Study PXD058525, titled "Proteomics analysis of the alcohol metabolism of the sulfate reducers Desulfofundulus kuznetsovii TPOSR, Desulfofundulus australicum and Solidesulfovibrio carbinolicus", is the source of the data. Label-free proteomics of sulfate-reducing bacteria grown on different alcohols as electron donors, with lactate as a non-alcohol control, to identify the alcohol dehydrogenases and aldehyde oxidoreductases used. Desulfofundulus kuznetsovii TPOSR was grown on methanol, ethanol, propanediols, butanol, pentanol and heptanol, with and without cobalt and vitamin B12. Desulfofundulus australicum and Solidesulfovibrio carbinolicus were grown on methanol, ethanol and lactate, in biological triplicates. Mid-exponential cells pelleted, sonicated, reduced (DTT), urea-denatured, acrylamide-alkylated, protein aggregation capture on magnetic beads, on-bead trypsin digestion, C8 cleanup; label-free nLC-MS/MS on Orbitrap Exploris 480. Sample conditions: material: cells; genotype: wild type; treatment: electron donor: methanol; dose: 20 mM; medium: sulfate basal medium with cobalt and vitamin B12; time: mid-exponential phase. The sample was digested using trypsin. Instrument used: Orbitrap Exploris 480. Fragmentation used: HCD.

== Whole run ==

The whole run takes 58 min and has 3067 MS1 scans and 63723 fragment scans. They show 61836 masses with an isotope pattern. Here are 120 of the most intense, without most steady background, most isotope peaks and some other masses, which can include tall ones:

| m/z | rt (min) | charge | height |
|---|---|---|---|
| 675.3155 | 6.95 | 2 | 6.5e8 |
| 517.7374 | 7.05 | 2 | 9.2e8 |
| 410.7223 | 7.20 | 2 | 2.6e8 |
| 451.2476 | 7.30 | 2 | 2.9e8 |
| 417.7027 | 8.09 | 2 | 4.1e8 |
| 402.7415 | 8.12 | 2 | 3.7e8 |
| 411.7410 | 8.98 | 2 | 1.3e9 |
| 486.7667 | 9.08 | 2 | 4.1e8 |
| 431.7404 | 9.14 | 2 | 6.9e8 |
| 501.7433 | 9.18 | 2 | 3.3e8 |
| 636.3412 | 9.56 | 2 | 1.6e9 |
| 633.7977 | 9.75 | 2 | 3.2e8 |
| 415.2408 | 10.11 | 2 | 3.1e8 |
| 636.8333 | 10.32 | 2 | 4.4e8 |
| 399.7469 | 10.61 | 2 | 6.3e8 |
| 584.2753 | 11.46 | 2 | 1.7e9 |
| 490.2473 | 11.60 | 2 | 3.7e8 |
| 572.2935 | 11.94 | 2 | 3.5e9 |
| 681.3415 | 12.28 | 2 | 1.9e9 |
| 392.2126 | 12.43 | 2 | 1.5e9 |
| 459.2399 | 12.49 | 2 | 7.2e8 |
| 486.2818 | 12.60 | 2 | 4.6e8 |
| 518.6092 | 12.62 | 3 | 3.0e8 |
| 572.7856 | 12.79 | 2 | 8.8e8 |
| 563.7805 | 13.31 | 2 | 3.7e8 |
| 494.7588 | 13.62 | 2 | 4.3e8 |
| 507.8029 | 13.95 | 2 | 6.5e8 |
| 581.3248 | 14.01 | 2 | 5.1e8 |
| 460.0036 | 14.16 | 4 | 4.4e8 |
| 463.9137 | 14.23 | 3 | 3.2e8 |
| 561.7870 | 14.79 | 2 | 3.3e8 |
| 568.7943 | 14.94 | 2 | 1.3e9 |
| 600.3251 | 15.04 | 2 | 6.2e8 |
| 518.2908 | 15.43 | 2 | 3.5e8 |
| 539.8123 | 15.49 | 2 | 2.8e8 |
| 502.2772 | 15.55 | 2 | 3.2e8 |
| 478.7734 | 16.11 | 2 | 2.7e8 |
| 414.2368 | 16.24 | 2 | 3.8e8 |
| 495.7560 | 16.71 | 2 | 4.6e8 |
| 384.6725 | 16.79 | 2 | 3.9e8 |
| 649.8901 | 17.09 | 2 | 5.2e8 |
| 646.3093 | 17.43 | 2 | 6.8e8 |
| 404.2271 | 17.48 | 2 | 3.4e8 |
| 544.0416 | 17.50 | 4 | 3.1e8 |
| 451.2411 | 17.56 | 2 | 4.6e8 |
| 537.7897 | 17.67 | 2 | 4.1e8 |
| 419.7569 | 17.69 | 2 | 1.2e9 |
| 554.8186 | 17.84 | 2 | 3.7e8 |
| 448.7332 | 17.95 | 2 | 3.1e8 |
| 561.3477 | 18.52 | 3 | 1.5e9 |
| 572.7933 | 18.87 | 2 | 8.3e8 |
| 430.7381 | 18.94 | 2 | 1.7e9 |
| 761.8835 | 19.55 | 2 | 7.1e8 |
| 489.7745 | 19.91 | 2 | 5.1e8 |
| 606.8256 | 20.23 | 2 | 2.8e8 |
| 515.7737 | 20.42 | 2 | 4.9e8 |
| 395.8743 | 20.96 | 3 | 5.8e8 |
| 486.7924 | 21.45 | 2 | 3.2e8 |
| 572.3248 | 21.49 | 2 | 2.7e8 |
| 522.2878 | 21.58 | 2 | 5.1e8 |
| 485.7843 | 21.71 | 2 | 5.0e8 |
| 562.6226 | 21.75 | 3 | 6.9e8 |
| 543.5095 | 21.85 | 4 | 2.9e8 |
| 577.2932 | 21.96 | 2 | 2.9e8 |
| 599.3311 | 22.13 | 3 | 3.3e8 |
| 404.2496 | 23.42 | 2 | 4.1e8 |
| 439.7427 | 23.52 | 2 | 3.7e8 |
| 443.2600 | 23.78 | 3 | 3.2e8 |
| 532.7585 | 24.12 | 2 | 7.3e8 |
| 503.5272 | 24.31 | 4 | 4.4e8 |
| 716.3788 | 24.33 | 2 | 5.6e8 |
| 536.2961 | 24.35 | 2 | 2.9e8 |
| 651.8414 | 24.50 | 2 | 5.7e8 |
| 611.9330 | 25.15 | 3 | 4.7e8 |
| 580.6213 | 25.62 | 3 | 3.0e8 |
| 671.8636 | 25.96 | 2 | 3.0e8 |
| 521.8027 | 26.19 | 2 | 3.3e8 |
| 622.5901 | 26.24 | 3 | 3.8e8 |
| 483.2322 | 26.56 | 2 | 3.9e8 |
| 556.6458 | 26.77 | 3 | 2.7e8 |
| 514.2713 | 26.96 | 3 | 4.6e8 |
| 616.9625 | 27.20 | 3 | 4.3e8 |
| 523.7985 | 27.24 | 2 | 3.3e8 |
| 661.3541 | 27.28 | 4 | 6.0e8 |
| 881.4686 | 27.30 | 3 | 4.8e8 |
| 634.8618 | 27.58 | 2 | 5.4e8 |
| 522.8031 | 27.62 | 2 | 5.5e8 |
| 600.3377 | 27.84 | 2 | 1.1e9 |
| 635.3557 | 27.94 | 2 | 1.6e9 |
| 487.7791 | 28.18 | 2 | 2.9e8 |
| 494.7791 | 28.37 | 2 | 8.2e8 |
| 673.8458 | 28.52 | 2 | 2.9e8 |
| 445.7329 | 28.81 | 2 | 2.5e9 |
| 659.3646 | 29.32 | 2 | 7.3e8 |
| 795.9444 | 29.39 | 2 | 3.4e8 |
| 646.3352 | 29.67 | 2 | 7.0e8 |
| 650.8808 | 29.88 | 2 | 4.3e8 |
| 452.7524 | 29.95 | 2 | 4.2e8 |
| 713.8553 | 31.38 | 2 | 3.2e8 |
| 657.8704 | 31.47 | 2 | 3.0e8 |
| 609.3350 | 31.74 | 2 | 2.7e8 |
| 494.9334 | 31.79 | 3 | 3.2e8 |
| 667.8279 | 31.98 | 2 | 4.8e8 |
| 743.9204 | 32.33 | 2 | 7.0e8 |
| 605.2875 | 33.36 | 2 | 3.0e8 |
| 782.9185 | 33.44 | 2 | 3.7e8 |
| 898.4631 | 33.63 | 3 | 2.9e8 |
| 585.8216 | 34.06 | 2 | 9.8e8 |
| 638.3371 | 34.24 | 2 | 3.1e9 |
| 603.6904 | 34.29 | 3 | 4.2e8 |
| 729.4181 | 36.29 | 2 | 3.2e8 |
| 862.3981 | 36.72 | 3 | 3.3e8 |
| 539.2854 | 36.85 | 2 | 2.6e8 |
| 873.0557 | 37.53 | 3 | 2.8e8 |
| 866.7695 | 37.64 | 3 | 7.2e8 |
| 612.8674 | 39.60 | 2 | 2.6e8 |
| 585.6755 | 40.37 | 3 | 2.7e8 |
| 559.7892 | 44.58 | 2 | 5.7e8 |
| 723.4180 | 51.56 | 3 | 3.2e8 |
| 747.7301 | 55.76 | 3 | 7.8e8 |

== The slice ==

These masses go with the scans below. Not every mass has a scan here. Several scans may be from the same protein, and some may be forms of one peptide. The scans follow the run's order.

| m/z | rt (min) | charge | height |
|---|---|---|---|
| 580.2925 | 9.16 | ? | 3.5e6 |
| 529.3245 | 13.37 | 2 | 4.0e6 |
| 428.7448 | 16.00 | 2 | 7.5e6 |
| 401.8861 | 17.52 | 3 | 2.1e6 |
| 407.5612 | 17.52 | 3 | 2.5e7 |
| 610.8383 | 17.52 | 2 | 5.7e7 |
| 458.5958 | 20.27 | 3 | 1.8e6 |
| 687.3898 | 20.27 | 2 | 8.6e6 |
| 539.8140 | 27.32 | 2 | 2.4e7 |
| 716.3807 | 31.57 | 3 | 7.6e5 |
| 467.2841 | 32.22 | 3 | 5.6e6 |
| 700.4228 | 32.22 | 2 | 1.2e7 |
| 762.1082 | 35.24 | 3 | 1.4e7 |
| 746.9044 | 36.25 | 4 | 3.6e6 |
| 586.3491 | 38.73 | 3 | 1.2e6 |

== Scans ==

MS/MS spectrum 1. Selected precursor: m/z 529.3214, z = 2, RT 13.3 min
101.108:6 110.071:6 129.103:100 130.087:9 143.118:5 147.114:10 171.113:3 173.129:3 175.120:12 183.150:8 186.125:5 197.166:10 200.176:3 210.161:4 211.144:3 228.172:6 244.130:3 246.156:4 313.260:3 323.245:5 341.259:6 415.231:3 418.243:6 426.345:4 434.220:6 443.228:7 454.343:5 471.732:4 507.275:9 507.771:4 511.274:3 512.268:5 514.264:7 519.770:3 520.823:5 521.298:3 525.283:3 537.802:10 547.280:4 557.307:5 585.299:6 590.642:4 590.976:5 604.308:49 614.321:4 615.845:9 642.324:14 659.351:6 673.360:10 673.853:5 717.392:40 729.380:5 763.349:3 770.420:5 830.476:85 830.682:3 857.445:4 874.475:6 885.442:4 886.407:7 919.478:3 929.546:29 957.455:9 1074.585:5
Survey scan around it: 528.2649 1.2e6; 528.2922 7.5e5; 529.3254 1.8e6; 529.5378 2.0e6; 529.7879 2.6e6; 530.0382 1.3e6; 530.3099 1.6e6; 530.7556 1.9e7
Call: KVLLGETAAR
How sure: probable, 90%
Not ruled out: none
Peak assignments: y8 (830.476), y6 (604.308), y7 (717.392), y9 (929.546), y1 (175.120), b3 (341.259), b2 (228.172), y4 (418.243), a1 (101.108), b4 (454.343), b3-H2O (323.245), int LG-CO (143.118), b2-H2O (210.161), a4 (426.345), y2 (246.156), a2 (200.176), a3 (313.260), int LG (171.113), b2-NH3 (211.144), int TAA (244.130)

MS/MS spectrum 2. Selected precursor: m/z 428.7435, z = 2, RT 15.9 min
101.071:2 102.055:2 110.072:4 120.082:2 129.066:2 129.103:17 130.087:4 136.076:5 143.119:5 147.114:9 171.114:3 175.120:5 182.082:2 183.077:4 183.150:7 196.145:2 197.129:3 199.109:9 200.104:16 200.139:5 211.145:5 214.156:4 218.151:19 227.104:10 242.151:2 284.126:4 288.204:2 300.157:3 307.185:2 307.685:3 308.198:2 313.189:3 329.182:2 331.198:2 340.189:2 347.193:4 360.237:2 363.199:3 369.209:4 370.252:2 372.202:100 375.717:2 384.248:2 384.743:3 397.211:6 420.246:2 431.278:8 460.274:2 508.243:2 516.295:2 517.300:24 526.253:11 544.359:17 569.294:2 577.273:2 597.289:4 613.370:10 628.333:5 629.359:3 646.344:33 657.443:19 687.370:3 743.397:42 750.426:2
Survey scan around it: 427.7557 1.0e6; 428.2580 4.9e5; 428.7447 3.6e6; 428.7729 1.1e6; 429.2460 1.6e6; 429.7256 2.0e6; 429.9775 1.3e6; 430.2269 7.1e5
Call: LPEGIEAK
How sure: secure, 99%
Not ruled out: none
Peak assignments: y7++ (372.202), y7 (743.397), y6 (646.344), y5 (517.300), y2 (218.151), y1-H2O (129.103), int PEGIE (526.253), int PE (227.104), int PE-CO (199.109), y1 (147.114), a2 (183.150), b4 (397.211), y6-H2O (628.333), int GI-CO (143.119), b2 (211.145), y2-H2O (200.139), y1-NH3 (130.087), int PEG (284.126), int PEGIEA (597.289), y3 (347.193), int EGI (300.157), int GI (171.114), y7-H2O++ (363.199), y3-H2O (329.182), E immonium (102.055), y4 (460.274), b3 (340.189)

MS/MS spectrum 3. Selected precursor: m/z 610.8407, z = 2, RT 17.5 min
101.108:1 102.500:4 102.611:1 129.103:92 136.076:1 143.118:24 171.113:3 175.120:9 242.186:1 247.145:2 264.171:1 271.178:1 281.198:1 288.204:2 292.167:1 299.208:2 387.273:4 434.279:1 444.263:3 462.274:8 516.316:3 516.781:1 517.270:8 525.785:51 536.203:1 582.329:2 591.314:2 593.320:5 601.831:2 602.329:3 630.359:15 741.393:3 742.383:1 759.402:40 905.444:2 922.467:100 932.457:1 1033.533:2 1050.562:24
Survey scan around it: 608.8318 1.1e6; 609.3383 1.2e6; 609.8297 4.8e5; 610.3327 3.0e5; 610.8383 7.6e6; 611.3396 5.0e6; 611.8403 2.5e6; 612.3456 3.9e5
Call: GIKYENEVIR
How sure: secure, 99%
Not ruled out: none
Peak assignments: y7 (922.467), y8++ (525.785), y6 (759.402), a2 (143.118), y8 (1050.562), y5 (630.359), y1 (175.120), y8-NH3++ (517.270), b4 (462.274), y3 (387.273), b4-H2O (444.263), b2 (171.113), y4 (516.316), y6-H2O (741.393), p-NH3++ (602.329), y2 (288.204), y8-NH3 (1033.533), y7-NH3 (905.444), b3 (299.208), y9++ (582.329), b5 (591.314), p-H2O++ (601.831), a4 (434.279), y6-NH3 (742.383), b3-H2O (281.198), y8-H2O++ (516.781), Y immonium (136.076), y2-NH3 (271.178), int YENE (536.203), int KY-CO (264.171), int KY (292.167), K immonium (101.108), int IK (242.186)

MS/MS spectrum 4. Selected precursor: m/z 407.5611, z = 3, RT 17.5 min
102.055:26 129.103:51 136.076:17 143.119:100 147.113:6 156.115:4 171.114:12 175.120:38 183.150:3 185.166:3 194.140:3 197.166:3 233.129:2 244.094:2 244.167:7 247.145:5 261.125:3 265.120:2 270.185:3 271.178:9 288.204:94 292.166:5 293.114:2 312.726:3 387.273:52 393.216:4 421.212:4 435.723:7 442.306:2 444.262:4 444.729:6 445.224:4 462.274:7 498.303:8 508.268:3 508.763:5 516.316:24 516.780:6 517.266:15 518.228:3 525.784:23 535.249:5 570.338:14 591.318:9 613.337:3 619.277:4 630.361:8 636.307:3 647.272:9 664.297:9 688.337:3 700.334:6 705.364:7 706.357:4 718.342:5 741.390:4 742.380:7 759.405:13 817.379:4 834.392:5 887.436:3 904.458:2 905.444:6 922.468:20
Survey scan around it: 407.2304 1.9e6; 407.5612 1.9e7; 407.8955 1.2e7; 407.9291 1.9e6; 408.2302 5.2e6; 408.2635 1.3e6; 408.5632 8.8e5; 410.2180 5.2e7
Same neutral mass as scan 3, in a different charge state and at about the same time. Shared peaks include that scan's y1, y2, y3, y4, y5, y6, y7 and y8++.
Call: GIKYENEVIR
How sure: secure, 99%
Not ruled out: none
Peak assignments: a2 (143.119), y2 (288.204), y3 (387.273), y1 (175.120), E immonium (102.055), y4 (516.316), y8++ (525.784), y7 (922.468), Y immonium (136.076), y8-NH3++ (517.266), y6 (759.405), b2 (171.114), b5 (591.318), y2-NH3 (271.178), y4-H2O (498.303), y5 (630.361), b4 (462.274), y6-NH3 (742.380), b6 (705.364), y7-NH3 (905.444), y8-H2O++ (516.780), int KY (292.166), b7-NH3 (817.379), y6-H2O (741.390), int KYE (421.212), b4-H2O (444.262), y5-NH3 (613.337), b6-NH3 (688.337), y3++ (194.140), int EN (244.094), int YE (293.114), y7-H2O (904.458), int YE-CO (265.120)

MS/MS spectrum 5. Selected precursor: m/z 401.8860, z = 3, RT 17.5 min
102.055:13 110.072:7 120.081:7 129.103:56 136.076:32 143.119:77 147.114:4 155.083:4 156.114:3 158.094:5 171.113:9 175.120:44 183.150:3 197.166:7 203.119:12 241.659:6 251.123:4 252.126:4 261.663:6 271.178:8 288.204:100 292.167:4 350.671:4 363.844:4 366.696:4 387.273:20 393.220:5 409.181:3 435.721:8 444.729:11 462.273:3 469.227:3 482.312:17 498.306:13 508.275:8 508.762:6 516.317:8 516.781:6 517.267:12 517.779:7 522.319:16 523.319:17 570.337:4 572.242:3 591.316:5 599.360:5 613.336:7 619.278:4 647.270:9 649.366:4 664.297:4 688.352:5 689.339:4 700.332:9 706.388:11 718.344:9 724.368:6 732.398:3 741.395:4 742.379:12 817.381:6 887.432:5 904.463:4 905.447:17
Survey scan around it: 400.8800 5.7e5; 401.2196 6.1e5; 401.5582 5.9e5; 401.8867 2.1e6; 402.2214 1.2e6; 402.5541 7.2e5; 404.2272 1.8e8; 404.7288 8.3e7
Relative to scan 4, the neutral mass is about 17.03 Da lighter. The peaks in common include scan 4's b2, b4, b5, y1, y2, y3 and y4. Moved by the same mass, divided by the ion's charge: that scan's y5 to 613.336, y6 to 742.379, y7 to 905.447, y8++ to 517.267.
Call: GIKYEN(-17.03)EVIR
How sure: probable, 90%
Not ruled out: none
Peak assignments: y2 (288.204), a2 (143.119), y1 (175.120), Y immonium (136.076), y3 (387.273), y7 (905.447), E immonium (102.055), y4-H2O (498.306), y8++ (517.267), y6 (742.379), b2 (171.113), y4 (516.317), y2-NH3 (271.178), y5 (613.336), y8-NH3++ (508.762), b7 (817.381), y6-H2O (724.368), y1-NH3 (158.094), b5 (591.316), y7-H2O (887.432), int KY (292.167), b4 (462.273)

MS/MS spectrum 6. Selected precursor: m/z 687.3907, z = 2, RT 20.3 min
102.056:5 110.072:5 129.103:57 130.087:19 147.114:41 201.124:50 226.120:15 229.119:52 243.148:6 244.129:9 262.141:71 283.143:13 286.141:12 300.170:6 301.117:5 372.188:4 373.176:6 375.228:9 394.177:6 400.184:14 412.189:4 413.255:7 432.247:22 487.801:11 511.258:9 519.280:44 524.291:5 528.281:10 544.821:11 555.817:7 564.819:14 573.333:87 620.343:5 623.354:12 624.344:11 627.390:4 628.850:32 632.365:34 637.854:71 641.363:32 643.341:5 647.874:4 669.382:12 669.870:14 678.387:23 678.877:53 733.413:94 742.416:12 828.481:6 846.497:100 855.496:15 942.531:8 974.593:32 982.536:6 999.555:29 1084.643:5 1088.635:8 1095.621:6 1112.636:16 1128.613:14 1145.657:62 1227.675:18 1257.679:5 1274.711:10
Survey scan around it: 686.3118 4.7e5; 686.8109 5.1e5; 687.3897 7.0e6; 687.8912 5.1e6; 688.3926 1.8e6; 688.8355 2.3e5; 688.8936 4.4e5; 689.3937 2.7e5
Call: VEGNKLTLSGIDK
How sure: secure, 99%
Not ruled out: none
Peak assignments: y8 (846.497), y7 (733.413), y11++ (573.333), y12++ (637.854), y2 (262.141), y11 (1145.657), y1-H2O (129.103), p-NH3++ (678.877), b2 (229.119), a2 (201.124), y5 (519.280), y1 (147.114), y6 (632.365), y12-H2O++ (628.850), b6 (641.363), y9 (974.593), b10 (999.555), p-H2O++ (678.387), y4 (432.247), y1-NH3 (130.087), b12 (1227.675), b11 (1112.636), b8 (855.496), y11-NH3++ (564.819), b4 (400.184), b3 (286.141), b7 (742.416), b6-H2O (623.354), y9++ (487.801), b6-NH3 (624.344), y10++ (544.821), y12 (1274.711), b5 (528.281), b5-NH3 (511.258), y3 (375.228), y2-H2O (244.129), b9 (942.531), y10 (1088.635), int GNKL (413.255), int GNK (300.170), y8-H2O (828.481), int NK (243.148), int SGID (373.176), int EGN (301.117), E immonium (102.056), a11 (1084.643), y12-NH3 (1257.679), a4 (372.188)

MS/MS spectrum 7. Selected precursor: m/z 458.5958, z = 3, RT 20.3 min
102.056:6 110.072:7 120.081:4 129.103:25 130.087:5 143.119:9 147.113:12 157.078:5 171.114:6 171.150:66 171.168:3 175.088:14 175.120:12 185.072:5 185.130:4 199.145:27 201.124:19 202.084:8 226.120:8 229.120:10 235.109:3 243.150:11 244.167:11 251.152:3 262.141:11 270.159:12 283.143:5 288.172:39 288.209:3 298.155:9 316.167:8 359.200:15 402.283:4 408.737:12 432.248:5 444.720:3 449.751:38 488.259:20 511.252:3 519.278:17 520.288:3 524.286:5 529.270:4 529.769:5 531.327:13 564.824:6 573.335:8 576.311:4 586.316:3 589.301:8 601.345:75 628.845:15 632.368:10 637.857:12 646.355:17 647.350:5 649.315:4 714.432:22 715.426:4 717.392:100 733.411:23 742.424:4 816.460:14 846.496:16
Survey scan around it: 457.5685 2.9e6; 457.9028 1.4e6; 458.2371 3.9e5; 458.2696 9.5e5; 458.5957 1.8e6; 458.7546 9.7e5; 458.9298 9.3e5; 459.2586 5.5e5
The same neutral mass as scan 6, in a different charge state and at about the same time. Recurring here: scan 6's y2, y4, y5, y6, y7, y8, y11++ and y12++.
Call: VEGNKLTLSGIDK
How sure: secure, 99%
Not ruled out: none
Peak assignments: y1-H2O (129.103), y7 (733.411), a2 (201.124), y5 (519.278), y8 (846.496), y12-H2O++ (628.845), y12++ (637.857), y1 (147.113), y2 (262.141), b2 (229.120), y6 (632.368), y11++ (573.335), E immonium (102.056), y11-NH3++ (564.824), y1-NH3 (130.087), y4 (432.248), b7 (742.424), b5-NH3 (511.252)

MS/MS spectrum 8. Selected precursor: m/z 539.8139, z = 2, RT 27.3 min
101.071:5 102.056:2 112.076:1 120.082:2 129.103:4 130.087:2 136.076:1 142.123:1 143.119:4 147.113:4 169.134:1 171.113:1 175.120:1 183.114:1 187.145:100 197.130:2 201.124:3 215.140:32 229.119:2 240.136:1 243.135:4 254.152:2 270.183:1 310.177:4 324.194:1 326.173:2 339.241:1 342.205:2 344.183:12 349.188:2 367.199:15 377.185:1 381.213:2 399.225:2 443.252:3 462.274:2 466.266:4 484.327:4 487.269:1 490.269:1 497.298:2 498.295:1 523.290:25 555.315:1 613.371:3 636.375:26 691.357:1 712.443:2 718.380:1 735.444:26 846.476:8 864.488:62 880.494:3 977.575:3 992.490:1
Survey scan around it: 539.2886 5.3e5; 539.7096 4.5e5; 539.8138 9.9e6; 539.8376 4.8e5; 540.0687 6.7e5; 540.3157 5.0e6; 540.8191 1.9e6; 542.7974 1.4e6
Call: TLEVIGVGYK
How sure: secure, 99%
Not ruled out: none
Peak assignments: a2 (187.145), y8 (864.488), b2 (215.140), y6 (636.375), y7 (735.444), y5 (523.290), y3 (367.199), b3 (344.183), y8-H2O (846.476), y4 (466.266), y1 (147.113), int LE (243.135), int IG-CO (143.119), y2 (310.177), y1-H2O (129.103), b4 (443.252), y9 (977.575), int EV-CO (201.124), int EVIG (399.225), int EV (229.119), y3-H2O (349.188), E immonium (102.056), y1-NH3 (130.087), int LEV (342.205), b3-H2O (326.173), b2-H2O (197.130), int IG (171.113), Y immonium (136.076), int GVGY (377.185), int VIG (270.183), int LEV-H2O (324.194)

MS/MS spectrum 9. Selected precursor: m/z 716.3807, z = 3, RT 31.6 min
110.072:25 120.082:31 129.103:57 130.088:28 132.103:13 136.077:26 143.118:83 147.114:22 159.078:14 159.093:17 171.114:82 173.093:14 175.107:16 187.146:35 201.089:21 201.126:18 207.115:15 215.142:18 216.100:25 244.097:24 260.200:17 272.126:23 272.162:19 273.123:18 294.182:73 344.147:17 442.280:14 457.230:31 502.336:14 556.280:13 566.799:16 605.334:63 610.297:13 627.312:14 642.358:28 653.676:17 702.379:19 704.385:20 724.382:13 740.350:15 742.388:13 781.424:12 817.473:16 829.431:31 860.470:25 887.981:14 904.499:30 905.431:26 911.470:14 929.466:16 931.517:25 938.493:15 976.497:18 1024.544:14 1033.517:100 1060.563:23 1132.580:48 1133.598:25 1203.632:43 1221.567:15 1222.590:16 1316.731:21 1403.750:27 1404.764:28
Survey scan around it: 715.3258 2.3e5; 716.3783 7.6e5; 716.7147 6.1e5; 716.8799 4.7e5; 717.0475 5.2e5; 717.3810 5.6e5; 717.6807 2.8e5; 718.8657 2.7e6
Call: VATTGNTVSLAVGFSHPVDFK
How sure: secure, 99%
Not ruled out: none
Peak assignments: y9 (1033.517), a2 (143.118), b2 (171.114), y2 (294.182), y5 (605.334), y1-H2O (129.103), y10 (1132.580), y11 (1203.632), y7 (829.431), F immonium (120.082), y1-NH3 (130.088), y13 M+1 (1404.764), y13 (1403.750), int NT (216.100), H immonium (110.072), y1 (147.114), y12 (1316.731), y13++ (702.379), b3 (272.162), y8 (976.497), int TV (201.126), int TGN (273.123), y18-H2O++ (929.466), y10++ (566.799), y18++ (938.493), b7-H2O (627.312), y20++ (1024.544), y17++ (887.981), int AT (173.093), int TG (159.078), y6 (742.388), y6-H2O (724.382)

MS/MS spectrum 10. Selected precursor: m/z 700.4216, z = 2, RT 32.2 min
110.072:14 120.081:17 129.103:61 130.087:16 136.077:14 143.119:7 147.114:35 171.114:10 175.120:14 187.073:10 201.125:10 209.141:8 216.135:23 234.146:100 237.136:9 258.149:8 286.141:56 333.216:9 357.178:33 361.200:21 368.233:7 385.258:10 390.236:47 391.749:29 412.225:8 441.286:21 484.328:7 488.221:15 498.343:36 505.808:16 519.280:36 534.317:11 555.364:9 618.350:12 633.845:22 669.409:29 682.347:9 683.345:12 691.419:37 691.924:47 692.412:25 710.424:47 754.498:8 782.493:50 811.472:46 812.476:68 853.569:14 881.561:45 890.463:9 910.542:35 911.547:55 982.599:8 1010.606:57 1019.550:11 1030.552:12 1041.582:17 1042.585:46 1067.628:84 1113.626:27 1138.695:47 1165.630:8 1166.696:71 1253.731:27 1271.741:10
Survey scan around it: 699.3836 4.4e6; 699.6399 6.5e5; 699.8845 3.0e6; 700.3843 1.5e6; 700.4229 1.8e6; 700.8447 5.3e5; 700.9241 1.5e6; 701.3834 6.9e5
Call: RTLLANLVEGVSK
How sure: secure, 99%
Not ruled out: none
Peak assignments: y2 (234.146), b10 (1067.628), b11 (1166.696), y1-H2O (129.103), b9 (1010.606), b7 (782.493), a11 (1138.695), y4 (390.236), p-H2O++ M+1 (691.924), b8 (881.561), p-H2O++ (691.419), y5 (519.280), y1 (147.114), b7++ (391.749), b6 (669.409), b12 (1253.731), y2-H2O (216.135), b8++ (441.286), y1-NH3 (130.087), b9++ (505.808), a8 (853.569), y6 (618.350), b10++ (534.317), y3 (333.216), b5 (555.364), a7 (754.498), b4 (484.328)
Apparently also in the isolation window: ADVAMVTPDLPLR, 2+, precursor 699.38. Ions: y1 (175.120), b2 (187.073), b3 (286.141), b4 (357.178), y3 (385.258), b5 (488.221), y4 (498.343), y6 (710.424), y7 (811.472), y8 (910.542), y9 (1041.582)

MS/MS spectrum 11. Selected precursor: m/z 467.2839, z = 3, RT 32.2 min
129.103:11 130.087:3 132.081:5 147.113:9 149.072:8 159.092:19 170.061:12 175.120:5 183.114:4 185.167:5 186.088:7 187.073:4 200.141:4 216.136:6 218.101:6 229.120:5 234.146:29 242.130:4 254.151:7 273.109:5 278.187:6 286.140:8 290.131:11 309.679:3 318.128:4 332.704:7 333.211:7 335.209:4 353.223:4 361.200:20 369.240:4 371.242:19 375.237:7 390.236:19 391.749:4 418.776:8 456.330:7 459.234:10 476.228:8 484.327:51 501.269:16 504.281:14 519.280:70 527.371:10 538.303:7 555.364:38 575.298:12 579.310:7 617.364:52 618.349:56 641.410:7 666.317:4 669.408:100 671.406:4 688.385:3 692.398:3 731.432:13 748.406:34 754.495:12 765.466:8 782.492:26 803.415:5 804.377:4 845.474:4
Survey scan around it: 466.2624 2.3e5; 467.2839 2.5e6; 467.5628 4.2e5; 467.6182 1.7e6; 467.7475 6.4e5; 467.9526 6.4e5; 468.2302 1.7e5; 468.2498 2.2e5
Same neutral mass as scan 10, in a different charge state and at about the same time. Shared peaks include scan 10's b7, b7++, y1, y2, y3, y4, y5 and y6.
Call: RTLLANLVEGVSK
How sure: secure, 99%
Not ruled out: none
Peak assignments: b6 (669.408), y5 (519.280), y6 (618.349), b4 (484.327), b5 (555.364), y2 (234.146), b7 (782.492), y4 (390.236), b3 (371.242), y5-H2O (501.269), y7 (731.432), a7 (754.495), y1-H2O (129.103), a5 (527.371), y1 (147.113), int VEG (286.140), b7-NH3 (765.466), a6 (641.410), y3 (333.211), int AN (186.088), a4 (456.330), y2-H2O (216.136), b5++ (278.187), int VE (229.120), y8 (845.474), int EG (187.073), b7++ (391.749), b6++ (335.209), y1-NH3 (130.087), y6++ (309.679)

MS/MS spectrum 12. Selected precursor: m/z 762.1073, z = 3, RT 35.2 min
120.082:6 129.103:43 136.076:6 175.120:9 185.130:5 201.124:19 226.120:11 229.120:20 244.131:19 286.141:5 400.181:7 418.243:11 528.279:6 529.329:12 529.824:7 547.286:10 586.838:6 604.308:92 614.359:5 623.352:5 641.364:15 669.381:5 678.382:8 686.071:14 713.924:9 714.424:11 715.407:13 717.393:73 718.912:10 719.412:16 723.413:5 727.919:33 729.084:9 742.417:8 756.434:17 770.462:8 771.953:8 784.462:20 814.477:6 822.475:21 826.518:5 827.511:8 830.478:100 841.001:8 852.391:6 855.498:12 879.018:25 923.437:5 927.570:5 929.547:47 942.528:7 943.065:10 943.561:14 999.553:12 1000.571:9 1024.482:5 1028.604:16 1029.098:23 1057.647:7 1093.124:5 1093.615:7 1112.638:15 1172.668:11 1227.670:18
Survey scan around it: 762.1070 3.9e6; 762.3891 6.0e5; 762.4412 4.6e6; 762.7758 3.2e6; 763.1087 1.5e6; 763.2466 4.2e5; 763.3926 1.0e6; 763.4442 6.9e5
Against scan 6, this peptide measures about 910.53 Da heavier. Recurring here: that scan's b5, b6, b7, b8, b9, b10, b11 and b12. Moved by the same mass, divided by the ion's charge: that scan's y1 to 1057.647 (y10 here), y2 to 1172.668 (y11 here), y9++ to 943.065 (y18++ here), y11++ to 1028.604 (y20++ here), y12++ to 1093.124 (y21++ here).
Call: VEGNKLTLSGIDKVLLGETAAR
How sure: secure, 99%
Not ruled out: none
Peak assignments: y8 (830.478), y6 (604.308), y7 (717.393), y9 (929.547), b14++ (727.919), y17++ (879.018), y20++ M+1 (1029.098), y16++ (822.475), b2 (229.120), b15++ (784.462), a2 (201.124), int DK (244.131), b12 (1227.670), p-NH3+++ (756.434), y20++ (1028.604), b14-NH3++ (719.412), b11 (1112.638), b6 (641.364), y20+++ (686.071), y18++ M+1 (943.561), y14++ (715.407), b10 (999.553), y10++ (529.329), b8 (855.498), y4 (418.243), y11 (1172.668), a7 (714.424), b14-H2O++ (718.912), y18++ (943.065), y5 (547.286), y21+++ (729.084), y1 (175.120), b7 (742.417), y15++ (771.953), b16++ (841.001), b13++ (678.382), b9 (942.528), b4 (400.181), y10 (1057.647), y11++ (586.838), b5 (528.279), b3 (286.141), b13-H2O++ (669.381), y21++ (1093.124), b6-H2O (623.352)

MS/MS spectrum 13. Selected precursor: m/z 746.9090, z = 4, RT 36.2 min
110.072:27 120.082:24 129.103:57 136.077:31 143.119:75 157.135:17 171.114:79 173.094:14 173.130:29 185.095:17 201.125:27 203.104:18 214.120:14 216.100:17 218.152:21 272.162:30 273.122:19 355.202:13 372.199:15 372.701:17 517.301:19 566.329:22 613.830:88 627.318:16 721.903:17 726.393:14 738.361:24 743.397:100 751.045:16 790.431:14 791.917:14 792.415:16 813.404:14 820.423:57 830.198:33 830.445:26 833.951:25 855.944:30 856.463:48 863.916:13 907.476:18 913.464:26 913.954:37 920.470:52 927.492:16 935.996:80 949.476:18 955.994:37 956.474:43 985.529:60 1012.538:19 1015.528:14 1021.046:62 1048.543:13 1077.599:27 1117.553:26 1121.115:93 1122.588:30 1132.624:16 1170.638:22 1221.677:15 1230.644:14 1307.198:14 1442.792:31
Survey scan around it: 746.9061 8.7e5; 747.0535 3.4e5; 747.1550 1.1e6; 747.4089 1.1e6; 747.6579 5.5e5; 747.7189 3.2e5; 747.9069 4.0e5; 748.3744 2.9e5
Compared with scan 9, this peptide measures about 837.49 Da heavier. Recurring here: that scan's b2 and b3. Shifted by that mass, divided by the ion's charge: scan 9's y5 to 1442.792 (y13 here), y10++ to 985.529 (y18++ here), y13++ to 1121.115 (y21++ here).
Call: VATTGNTVSLAVGFSHPVDFKLPEGIEAK
How sure: probable, 90%
Not ruled out: none
Peak assignments: y7 (743.397), y21++ (1121.115), y17++ (935.996), b2 (171.114), a2 (143.119), y19++ (1021.046), y18++ (985.529), b17++ (820.423), y1-H2O (129.103), y13 (1442.792), b3 (272.162), H immonium (110.072), y20++ (1077.599), y2-NH3 (201.125), y15++ (833.951), F immonium (120.082), y22++ (1170.638), y10++ (566.329), y2 (218.152), int TGN (273.122), y19-NH3++ (1012.538), y5 (517.301), int TT (203.104), y16++ (907.476), int NT (216.100), int TT-H2O (185.095), y13++ (721.903), b7-H2O (627.318), b10-NH3 (927.492), y7++ (372.199), b11 (1015.528), b9-H2O (813.404), b8-H2O (726.393), int AT (173.094), y14++ (790.431), b4-H2O (355.202)

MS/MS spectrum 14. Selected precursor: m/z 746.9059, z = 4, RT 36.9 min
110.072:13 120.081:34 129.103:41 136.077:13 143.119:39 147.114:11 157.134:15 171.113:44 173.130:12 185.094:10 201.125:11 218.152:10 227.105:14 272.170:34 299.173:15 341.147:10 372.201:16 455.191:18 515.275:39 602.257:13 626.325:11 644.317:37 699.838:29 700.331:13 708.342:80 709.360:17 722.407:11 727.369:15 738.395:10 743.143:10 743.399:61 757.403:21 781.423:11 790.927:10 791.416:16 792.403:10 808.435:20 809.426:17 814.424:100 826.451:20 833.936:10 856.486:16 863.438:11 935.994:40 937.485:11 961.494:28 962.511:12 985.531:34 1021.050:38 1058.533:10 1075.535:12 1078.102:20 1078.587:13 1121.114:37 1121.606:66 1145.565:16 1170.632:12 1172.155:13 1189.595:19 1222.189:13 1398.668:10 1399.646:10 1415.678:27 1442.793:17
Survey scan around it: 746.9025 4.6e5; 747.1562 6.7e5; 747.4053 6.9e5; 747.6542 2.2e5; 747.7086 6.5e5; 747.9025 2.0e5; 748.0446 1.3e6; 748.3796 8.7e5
Same precursor as scan 13. Recurring here: that scan's y7++, y13, y15++, y17++, y18++, y19++, y21++ and y22++.
Call: VATTGNTVSLAVGFSHPVDFKLPEGIEAK
How sure: probable, 90%
Not ruled out: none
Peak assignments: b22++ (1121.606), y7 (743.399), b2 (171.113), y1-H2O (129.103), y17++ (935.994), a2 (143.119), y19++ (1021.050), y21++ (1121.114), F immonium (120.081), y18++ (985.531), y13 (1442.793), y7++ (372.201), y8 (856.486), b8-NH3 (727.369), H immonium (110.072), y22++ (1170.632), y28+++ (962.511), y2-NH3 (201.125), y14-H2O++ (781.423), y1 (147.114), y15++ (833.936), y2 (218.152)
Apparently also in the isolation window: ALNVNNTVPENNFGLEGWPR, 3+, precursor 747.71. Ions: b3 (299.173), y4 (515.275), y5 (644.317), y6 (757.403), y7 (814.424), b8 (826.451), y8 (961.494), y9 (1075.535), y12 (1415.678)

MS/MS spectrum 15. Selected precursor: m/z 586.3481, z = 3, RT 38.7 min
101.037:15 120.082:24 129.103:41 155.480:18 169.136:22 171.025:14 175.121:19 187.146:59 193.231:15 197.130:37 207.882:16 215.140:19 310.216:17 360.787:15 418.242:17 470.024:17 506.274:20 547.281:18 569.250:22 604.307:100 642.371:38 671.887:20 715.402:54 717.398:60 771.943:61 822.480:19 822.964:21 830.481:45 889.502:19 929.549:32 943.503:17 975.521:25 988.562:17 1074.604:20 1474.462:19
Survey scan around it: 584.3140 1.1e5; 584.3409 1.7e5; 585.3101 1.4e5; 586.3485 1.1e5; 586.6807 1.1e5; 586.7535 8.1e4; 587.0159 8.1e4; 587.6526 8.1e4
Against scan 12, the neutral mass is about 527.28 Da lighter. Shared peaks include scan 12's y5, y6, y7, y8, y9, y14++, y15++ and y16++. Shifted by that mass: scan 12's b7 to 215.140 (b2 here).
Call: LTLSGIDKVLLGETAAR
How sure: secure, 99%
Not ruled out: none
Peak assignments: y6 (604.307), y15++ (771.943), y7 (717.398), a2 (187.146), y14++ (715.402), y8 (830.481), b2-H2O (197.130), y9 (929.549), y13++ (671.887), y16++ (822.480), y1 (175.121), b2 (215.140), y5 (547.281), y4 (418.242), b3-H2O (310.216)

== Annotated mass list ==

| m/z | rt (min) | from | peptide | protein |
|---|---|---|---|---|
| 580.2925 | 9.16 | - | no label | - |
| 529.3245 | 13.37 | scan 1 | KVLLGETAAR | rplF |
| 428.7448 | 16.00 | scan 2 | LPEGIEAK | rplF |
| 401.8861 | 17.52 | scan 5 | GIKYEN(-17.03)EVIR | rplF |
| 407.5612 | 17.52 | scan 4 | GIKYENEVIR | rplF |
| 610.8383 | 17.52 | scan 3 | GIKYENEVIR | rplF |
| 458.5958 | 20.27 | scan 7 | VEGNKLTLSGIDK | rplF |
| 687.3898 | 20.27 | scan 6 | VEGNKLTLSGIDK | rplF |
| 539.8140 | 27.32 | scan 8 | TLEVIGVGYK | rplF |
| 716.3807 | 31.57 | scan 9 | VATTGNTVSLAVGFSHPVDFK | rplF |
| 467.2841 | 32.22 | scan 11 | RTLLANLVEGVSK | rplF |
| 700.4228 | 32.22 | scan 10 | RTLLANLVEGVSK | rplF |
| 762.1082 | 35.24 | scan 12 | VEGNKLTLSGIDKVLLGETAAR | rplF |
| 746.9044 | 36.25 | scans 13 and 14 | VATTGNTVSLAVGFSHPVDFKLPEGIEAK | rplF |
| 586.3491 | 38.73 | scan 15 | LTLSGIDKVLLGETAAR | rplF |

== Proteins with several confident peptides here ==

- Scans 1, 2, 3, 4, 5, 6, 7, 8, 9, 10, 11, 12, 13, 14 and 15: 10 peptides of Large ribosomal subunit protein uL6 (rplF, A0A4P6HSQ8, Solidesulfovibrio carbinolicus). These scans cover residues 69-81, 86-146 and 160-169 of its 179 residues.